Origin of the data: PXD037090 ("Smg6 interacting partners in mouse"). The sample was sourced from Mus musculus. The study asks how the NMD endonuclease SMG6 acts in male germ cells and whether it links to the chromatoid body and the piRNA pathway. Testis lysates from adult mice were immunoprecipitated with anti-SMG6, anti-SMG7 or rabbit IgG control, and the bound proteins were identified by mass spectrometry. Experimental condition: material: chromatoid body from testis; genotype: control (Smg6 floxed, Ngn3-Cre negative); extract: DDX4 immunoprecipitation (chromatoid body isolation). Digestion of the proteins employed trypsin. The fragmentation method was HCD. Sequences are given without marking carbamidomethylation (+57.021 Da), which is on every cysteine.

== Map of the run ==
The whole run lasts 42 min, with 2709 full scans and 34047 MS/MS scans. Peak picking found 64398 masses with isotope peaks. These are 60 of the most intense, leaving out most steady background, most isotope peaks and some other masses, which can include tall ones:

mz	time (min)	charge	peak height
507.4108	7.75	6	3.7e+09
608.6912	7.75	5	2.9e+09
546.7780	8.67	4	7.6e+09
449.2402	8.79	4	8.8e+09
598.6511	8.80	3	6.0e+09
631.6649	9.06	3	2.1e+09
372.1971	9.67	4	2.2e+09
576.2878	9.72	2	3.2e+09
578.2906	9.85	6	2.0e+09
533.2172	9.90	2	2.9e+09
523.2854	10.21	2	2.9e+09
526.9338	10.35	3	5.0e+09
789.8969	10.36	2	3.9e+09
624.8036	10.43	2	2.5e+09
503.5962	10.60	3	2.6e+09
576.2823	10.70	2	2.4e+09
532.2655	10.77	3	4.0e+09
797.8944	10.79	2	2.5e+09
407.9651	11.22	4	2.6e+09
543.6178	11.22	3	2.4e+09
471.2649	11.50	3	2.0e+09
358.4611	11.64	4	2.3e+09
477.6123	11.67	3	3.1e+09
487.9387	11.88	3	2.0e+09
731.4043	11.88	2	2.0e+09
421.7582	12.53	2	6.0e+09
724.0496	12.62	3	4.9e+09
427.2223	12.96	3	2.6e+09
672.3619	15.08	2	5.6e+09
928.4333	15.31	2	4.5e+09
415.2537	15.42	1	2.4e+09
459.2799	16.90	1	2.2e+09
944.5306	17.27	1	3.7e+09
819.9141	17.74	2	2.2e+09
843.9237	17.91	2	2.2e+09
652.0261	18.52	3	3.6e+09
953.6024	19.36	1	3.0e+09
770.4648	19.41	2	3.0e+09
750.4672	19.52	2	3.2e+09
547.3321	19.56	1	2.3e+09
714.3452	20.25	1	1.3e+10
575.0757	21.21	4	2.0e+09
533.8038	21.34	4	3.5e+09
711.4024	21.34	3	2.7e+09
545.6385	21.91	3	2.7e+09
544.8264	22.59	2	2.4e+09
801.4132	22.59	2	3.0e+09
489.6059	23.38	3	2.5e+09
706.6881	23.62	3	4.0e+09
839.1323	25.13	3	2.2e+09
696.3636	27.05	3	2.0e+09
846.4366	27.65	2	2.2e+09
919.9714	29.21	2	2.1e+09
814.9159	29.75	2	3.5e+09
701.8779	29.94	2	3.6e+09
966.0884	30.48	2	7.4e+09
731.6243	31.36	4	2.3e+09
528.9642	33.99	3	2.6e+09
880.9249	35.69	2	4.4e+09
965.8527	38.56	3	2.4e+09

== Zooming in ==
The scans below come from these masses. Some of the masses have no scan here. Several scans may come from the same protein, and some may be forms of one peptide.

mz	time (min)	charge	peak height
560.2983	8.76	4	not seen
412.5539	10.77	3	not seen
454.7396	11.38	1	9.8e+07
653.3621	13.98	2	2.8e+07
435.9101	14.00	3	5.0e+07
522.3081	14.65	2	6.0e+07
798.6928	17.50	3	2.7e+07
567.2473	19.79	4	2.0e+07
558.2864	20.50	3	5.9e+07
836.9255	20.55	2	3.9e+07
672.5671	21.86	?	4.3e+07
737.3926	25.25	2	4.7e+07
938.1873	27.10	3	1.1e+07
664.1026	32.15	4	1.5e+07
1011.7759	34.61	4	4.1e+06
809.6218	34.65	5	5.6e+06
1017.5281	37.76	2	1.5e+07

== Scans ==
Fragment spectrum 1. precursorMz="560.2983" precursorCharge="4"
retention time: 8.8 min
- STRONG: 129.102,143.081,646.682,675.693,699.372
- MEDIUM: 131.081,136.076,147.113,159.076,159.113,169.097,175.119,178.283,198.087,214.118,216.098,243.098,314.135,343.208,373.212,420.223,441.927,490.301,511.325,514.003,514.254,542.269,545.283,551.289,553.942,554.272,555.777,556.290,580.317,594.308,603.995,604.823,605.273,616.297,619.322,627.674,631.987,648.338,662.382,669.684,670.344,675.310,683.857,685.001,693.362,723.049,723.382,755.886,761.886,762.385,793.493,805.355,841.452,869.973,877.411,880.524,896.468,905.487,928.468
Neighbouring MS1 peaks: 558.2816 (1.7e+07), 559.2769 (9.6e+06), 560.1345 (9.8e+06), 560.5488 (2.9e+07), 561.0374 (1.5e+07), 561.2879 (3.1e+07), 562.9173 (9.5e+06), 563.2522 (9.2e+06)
First choice: AAASGAAGDKDTKDVSGPKPGPLK, confident
Ion assignments: {"y1-H2O": 129.102, "internal AS-CO": 131.081, "b2": 143.081, "y1": 147.113, "internal AS": 159.076, "internal ASG-H2O": 198.087, "b3": 214.118, "internal ASG": 216.098, "y13 3+": 441.927, "y10 2+": 490.301, "y5": 511.325, "y17 3+": 580.317, "y18 3+": 603.995, "y19 3+": 627.674, "y20 3+": 646.682, "y13 2+": 662.382, "y21 3+": 675.693, "y22 3+": 699.372, "y23 3+": 723.049, "y23 3+ iso1": 723.382, "y8": 793.493, "y16 2+": 841.452, "y17 2+": 869.973, "y9": 880.524, "y18 2+": 905.487}

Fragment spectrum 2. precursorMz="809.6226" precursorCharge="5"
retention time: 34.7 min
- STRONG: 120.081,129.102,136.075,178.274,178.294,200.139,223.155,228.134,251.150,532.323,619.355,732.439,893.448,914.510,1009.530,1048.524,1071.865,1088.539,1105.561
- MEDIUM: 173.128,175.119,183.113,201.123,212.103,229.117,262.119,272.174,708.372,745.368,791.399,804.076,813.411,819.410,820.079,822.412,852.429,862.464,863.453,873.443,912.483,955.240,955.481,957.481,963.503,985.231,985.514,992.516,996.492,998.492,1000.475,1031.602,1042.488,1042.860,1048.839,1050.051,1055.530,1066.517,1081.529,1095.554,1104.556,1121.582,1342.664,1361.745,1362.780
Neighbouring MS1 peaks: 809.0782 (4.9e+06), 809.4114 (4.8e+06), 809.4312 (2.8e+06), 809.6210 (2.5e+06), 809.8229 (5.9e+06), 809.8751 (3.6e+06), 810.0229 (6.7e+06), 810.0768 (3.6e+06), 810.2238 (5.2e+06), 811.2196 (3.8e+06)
First choice: NLGDVGEKETETEVLLLEHDVPHQPFSQAVLSFLPR, probable
Ion assignments: {"imm. F": 120.081, "y1": 175.119, "a2": 200.139, "b2": 228.134, "y2": 272.174, "y4": 532.323, "y5": 619.355, "y6": 732.439, "b8": 813.411, "b23 3+": 852.429, "y15 2+": 862.464, "b17-NH3 2+": 912.483, "b18 2+": 985.514, "b29 3+": 1071.865, "y12": 1361.745}
Likely also present: HIYFITGETKDQVANSAFVER (3+), giving b2 251.150, y6 708.372, y7 822.412, y8 893.448, y9 992.516

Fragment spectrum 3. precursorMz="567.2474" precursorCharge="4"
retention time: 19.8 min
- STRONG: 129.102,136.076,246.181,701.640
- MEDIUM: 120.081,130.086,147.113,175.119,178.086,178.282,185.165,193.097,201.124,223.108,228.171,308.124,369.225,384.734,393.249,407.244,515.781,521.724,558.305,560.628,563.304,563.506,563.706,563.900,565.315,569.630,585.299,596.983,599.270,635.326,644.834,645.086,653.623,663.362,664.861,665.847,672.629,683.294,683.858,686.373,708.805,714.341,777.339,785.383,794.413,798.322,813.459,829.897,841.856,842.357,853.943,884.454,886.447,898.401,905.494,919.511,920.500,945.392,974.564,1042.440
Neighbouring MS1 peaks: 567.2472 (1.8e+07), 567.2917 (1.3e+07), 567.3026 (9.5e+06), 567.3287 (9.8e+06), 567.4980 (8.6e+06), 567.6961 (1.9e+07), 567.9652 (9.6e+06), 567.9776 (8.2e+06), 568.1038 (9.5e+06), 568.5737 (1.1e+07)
First choice: YSGYLEHMDKPFDSNCFR, confident
Ion assignments: {"imm. F": 120.081, "imm. Y": 136.076, "y1": 175.119, "a2": 223.108, "b3": 308.124, "y8 2+": 521.724, "y14 3+": 599.270, "y15 3+": 653.623, "y16 3+": 672.629, "y5": 683.294, "y17 3+": 701.640, "y11 2+": 708.805, "y12 2+": 777.339, "y6": 798.322, "y13 2+": 841.856, "y13 2+ iso1": 842.357, "y14 2+": 898.401, "y7": 945.392, "y8": 1042.440}

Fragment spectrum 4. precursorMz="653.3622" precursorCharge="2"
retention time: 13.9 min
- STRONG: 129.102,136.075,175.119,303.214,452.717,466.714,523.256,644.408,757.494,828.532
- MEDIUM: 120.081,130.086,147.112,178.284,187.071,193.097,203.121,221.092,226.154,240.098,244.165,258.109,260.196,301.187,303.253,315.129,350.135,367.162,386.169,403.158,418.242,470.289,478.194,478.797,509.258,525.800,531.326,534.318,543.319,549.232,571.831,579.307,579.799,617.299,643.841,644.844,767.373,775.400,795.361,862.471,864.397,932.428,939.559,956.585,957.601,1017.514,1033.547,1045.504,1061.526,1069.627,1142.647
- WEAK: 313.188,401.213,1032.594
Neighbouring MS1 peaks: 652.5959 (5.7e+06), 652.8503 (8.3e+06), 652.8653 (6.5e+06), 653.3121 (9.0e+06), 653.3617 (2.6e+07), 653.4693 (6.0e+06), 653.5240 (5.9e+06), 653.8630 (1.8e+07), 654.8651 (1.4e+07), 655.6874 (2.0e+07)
First choice: YGEQALLIDKR, confident
Ion assignments: {"imm. Y": 136.075, "y1": 175.119, "internal GE": 187.071, "a2": 193.097, "b2": 221.092, "internal EQ-H2O": 240.098, "internal EQ": 258.109, "y2": 303.214, "internal QAL": 313.188, "internal GEQ": 315.129, "b3": 350.135, "internal GEQA": 386.169, "y3-NH3": 401.213, "y3": 418.242, "y8-NH3 2+": 470.289, "b4": 478.194, "y8 2+": 478.797, "y4": 531.326, "y9-H2O 2+": 534.318, "y9 2+": 543.319, "b5": 549.232, "y10 2+": 571.831, "y5": 644.408, "precursor-NH3 2+": 644.844, "y6": 757.494, "b7": 775.400, "y7": 828.532, "y8-NH3": 939.559, "y8": 956.585, "y10": 1142.647}

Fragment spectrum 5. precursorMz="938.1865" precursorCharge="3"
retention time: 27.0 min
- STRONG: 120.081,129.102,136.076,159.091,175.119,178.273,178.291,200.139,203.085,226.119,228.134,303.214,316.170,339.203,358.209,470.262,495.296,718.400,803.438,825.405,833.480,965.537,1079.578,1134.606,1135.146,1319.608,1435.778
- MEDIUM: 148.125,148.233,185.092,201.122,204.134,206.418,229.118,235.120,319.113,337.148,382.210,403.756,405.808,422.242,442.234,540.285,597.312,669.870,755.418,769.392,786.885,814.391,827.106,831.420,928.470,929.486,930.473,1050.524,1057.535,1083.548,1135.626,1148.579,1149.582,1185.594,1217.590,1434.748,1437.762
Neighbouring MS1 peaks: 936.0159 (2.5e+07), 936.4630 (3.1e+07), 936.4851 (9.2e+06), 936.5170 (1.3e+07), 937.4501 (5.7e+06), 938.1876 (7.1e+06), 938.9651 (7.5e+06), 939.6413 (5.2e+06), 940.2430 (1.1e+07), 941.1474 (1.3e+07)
First choice: MALVEPQIPGINIPPNVADKALTAPGGK with an M+1 precursor, probable
Ion assignments: {"y1-H2O": 129.102, "b2": 203.085, "y2": 204.134, "internal APG": 226.119, "b3": 316.170, "internal PQI": 339.203, "y4": 358.209, "internal PGIN": 382.210, "internal NIPP": 422.242, "y10-H2O 2+": 470.262, "internal PGINI": 495.296, "y14 2+": 669.870, "y15 2+": 718.400, "b7": 769.392, "y20 2+": 965.537, "y15": 1435.778}

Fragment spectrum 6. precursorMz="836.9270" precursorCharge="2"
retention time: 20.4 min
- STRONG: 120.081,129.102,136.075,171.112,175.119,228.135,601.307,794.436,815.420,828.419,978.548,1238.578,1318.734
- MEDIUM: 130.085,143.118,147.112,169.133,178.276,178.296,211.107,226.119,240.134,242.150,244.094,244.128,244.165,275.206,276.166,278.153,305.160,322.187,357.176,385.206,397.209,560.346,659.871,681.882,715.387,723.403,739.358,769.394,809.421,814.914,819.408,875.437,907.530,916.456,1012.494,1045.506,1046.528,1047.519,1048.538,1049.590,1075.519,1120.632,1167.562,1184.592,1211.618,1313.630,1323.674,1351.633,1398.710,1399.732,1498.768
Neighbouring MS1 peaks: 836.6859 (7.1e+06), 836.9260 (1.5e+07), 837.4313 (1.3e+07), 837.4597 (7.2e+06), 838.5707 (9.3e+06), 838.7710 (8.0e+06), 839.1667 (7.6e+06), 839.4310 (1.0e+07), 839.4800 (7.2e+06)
First choice: VAATEREFGNYLFR, confident
Ion assignments: {"imm. F": 120.081, "imm. Y": 136.075, "a2": 143.118, "b2": 171.112, "y1": 175.119, "internal AAT-H2O": 226.119, "b3": 242.150, "internal AAT": 244.128, "y2-NH3": 305.160, "y2": 322.187, "y9 2+": 601.307, "y6": 769.394, "y7": 916.456, "y8": 1045.506, "a10": 1047.519, "b10": 1075.519, "y9-NH3": 1184.592, "b11": 1238.578, "y10-NH3": 1313.630}

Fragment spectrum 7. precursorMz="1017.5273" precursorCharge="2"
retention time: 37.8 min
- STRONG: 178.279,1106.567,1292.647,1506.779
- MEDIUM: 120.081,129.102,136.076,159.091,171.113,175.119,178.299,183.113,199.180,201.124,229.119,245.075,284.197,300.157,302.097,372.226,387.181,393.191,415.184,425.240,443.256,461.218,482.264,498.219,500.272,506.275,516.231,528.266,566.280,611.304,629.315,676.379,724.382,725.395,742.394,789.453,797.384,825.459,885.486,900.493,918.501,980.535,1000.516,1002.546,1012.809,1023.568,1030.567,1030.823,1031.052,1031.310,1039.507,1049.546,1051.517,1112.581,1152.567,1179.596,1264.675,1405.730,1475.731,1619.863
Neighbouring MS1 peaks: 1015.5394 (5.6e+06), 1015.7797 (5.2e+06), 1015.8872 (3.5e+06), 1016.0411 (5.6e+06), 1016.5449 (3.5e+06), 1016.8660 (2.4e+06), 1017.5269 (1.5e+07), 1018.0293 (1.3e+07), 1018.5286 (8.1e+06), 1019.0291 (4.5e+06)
First choice: LGEDITLWGMELGLLSMR, confident
Ion assignments: {"imm. W": 159.091, "b2": 171.113, "y1": 175.119, "internal LS-H2O": 183.113, "internal LS": 201.124, "internal DI": 229.119, "internal ED": 245.075, "internal LGL": 284.197, "b3": 300.157, "internal GED": 302.097, "y3": 393.191, "b4": 415.184, "a5": 500.272, "y4": 506.275, "b5": 528.266, "b6-H2O": 611.304, "b6": 629.315, "y6": 676.379, "b7-H2O": 724.382, "b7": 742.394, "y8-H2O": 900.493, "y8": 918.501, "y9": 1049.546, "y10": 1106.567, "y11": 1292.647, "y12": 1405.730, "y13": 1506.779, "y14": 1619.863}

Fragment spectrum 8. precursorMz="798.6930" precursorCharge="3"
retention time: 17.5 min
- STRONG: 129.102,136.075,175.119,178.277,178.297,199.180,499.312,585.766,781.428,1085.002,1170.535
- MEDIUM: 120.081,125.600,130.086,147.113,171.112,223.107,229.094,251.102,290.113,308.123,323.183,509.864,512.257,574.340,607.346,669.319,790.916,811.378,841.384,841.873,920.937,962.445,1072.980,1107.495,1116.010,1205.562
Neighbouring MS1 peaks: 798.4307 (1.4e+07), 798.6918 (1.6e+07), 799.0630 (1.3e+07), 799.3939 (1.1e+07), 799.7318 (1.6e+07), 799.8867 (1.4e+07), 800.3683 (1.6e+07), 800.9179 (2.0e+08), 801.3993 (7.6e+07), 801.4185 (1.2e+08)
Relative to scan 3, this peptide measures about 128.10 Da heavier. The peaks in common include scan 3's b3. Moved by the same mass, divided by the ion's charge: that scan's y8 to 1170.535 (y9 here), y8 2+ to 585.766 (y9 2+ here), y12 2+ to 841.384 (y13 2+ here), y14 2+ to 962.445 (y15 2+ here).
First choice: YSGYLEHMDKPFDSNCFRK, probable
Ion assignments: {"imm. F": 120.081, "y1-H2O": 129.102, "y1-NH3": 130.086, "imm. Y": 136.075, "y1": 147.113, "a2": 223.107, "b2": 251.102, "b3-H2O": 290.113, "b3": 308.123, "y9 2+": 585.766, "y13 2+": 841.384, "y15 2+": 962.445, "y18-NH3 2+": 1107.495, "y18 2+": 1116.010, "y9": 1170.535}

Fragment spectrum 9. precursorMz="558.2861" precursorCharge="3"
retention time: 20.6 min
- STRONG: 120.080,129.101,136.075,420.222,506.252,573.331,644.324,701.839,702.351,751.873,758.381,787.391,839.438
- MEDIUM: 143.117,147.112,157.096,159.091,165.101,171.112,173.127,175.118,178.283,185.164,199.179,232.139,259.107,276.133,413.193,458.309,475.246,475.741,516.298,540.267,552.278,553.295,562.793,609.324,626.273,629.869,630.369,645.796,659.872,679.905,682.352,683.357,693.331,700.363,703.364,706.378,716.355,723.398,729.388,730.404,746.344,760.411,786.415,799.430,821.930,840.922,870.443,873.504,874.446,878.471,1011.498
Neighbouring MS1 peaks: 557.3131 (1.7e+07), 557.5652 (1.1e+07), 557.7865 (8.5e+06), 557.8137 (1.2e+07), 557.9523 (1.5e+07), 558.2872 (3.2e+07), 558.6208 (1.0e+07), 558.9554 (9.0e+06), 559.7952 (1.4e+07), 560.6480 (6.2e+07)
First choice: VAATEREFGNYLFR, probable
Ion assignments: {"imm. F": 120.080, "imm. Y": 136.075, "a2": 143.117, "b2": 171.112, "y1": 175.118, "precursor-H2O 3+": 552.278, "y11 2+": 716.355, "y12 2+": 751.873, "y13 2+": 787.391}

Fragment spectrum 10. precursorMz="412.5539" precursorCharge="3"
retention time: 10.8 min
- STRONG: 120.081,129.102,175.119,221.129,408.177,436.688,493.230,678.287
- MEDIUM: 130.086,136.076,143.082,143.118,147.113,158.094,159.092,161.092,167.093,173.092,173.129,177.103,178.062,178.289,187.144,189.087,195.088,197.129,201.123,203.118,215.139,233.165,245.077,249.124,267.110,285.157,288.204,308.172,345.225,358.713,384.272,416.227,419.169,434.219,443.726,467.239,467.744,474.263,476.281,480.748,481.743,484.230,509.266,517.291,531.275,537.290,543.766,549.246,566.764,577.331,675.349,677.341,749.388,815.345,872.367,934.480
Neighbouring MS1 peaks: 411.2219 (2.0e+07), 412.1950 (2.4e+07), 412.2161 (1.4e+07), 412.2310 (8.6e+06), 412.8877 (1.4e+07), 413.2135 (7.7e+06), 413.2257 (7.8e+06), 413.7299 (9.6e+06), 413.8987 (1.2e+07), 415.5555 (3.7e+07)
First choice: TSLDEITSGKGK, probable
Ion assignments: {"y1-H2O": 129.102, "y1-NH3": 130.086, "y1": 147.113, "a2": 161.092, "b2": 189.087, "y9 2+": 467.744, "y5": 476.281, "y6": 577.331, "y9": 934.480}
Likely also present: TFLGHEDCVR (3+), giving y1 175.119, b2 249.124, y3 434.219, y4 549.246, y5 678.287, y6 815.345, y7 872.367

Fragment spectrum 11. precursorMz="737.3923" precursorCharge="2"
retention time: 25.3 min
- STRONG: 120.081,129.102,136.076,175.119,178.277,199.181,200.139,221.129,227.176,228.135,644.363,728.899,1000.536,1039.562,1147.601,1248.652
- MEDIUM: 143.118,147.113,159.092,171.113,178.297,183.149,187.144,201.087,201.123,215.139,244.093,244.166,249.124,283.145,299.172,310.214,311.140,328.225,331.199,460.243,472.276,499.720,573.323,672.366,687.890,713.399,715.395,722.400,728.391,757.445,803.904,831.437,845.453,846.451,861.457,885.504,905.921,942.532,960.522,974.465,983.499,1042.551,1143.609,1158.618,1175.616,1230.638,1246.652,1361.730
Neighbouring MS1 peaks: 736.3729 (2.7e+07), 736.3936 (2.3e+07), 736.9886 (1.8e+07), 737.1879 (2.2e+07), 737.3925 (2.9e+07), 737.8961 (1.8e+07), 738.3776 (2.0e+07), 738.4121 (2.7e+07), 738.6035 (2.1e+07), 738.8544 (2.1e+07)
First choice: NLANTVTEEILEK, probable
Ion assignments: {"y1-H2O": 129.102, "y1": 147.113, "a2": 200.139, "b2": 228.135, "b3": 299.172, "precursor-H2O 2+": 728.391, "y7": 861.457, "y8": 960.522, "y10": 1175.616, "y11": 1246.652}
Likely also present: ILTFDQLALESPK (2+), giving b2 227.176, y2 244.166, b3 328.225, y3 331.199, y4 460.243, y5 573.323, y6 644.363, y7 757.445, y8 885.504, y9 1000.536, y10 1147.601, y11 1248.652, y12 1361.730

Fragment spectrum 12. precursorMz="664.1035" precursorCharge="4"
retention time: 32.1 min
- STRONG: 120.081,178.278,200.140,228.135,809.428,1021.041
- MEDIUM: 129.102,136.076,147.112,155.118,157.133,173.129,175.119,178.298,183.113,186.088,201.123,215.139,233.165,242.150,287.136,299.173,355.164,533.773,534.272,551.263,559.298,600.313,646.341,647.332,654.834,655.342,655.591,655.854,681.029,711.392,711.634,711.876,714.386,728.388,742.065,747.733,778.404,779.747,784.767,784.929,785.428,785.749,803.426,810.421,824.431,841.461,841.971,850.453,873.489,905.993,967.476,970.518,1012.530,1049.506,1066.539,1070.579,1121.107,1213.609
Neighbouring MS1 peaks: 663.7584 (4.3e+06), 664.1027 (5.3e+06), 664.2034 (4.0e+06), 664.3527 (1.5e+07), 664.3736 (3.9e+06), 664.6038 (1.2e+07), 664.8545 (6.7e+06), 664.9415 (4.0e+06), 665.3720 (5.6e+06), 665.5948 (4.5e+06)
First choice: NLANTVTEEILEKSFSQFGKLER, confident
Ion assignments: {"imm. F": 120.081, "internal TV-CO": 173.129, "y1": 175.119, "internal TV-H2O": 183.113, "internal AN": 186.088, "a2": 200.140, "internal TV": 201.123, "b2": 228.135, "y2-NH3": 287.136, "b3": 299.173, "y11-NH3 2+": 655.342, "y17 3+": 681.029, "b7": 714.386, "b13 2+": 728.388, "y19 3+": 747.733, "y13 2+": 784.929, "y13 2+ iso1": 785.428, "y20 3+": 785.749, "y21 3+": 809.428, "y14 2+": 841.461, "y15 2+": 905.993, "y16 2+": 970.518, "y17-NH3 2+": 1012.530, "y17 2+": 1021.041, "y18 2+": 1070.579, "y19 2+": 1121.107}

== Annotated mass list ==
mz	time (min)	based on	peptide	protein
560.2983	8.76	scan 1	AAASGAAGDKDTKDVSGPKPGPLK	Ckap5
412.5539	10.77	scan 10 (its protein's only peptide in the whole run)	TSLDEITSGKGK	Cep55 (rests on one peptide)
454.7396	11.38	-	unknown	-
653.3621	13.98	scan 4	YGEQALLIDKR	Fkbp6
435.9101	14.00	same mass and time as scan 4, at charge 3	YGEQALLIDKR	Fkbp6
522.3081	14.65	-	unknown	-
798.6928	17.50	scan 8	YSGYLEHMDKPFDSNCFRK	Fkbp6
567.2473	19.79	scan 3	YSGYLEHMDKPFDSNCFR	Fkbp6
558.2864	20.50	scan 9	VAATEREFGNYLFR	Fkbp6
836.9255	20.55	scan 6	VAATEREFGNYLFR	Fkbp6
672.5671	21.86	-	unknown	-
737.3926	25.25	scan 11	NLANTVTEEILEK	Syncrip
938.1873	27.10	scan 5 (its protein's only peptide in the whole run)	MALVEPQIPGINIPPNVADKALTAPGGK with an M+1 precursor	Dis3 (rests on one peptide)
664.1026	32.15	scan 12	NLANTVTEEILEKSFSQFGKLER	Syncrip
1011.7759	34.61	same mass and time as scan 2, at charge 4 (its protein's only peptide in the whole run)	NLGDVGEKETETEVLLLEHDVPHQPFSQAVLSFLPR	Dis3 (rests on one peptide)
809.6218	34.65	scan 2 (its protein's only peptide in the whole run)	NLGDVGEKETETEVLLLEHDVPHQPFSQAVLSFLPR	Dis3 (rests on one peptide)
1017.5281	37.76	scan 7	LGEDITLWGMELGLLSMR	Fkbp6

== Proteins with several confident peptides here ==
- Scans 2 and 5: 2 peptides of Exosome complex exonuclease RRP44 (Dis3, Q9CSH3). These scans cover residues 419-454 and 925-952 of its 958 residues.
- Scans 3, 4, 6, 7, 8 and 9: 5 peptides of Inactive peptidyl-prolyl cis-trans isomerase FKBP6 (Fkbp6, Q91XW8). These scans cover residues 61-79, 86-103, 170-183 and 241-251 of its 327 residues.
- Scans 11 and 12: 2 peptides of Heterogeneous nuclear ribonucleoprotein Q (Syncrip, Q7TMK9). These scans cover residues 344-366 of its 623 residues.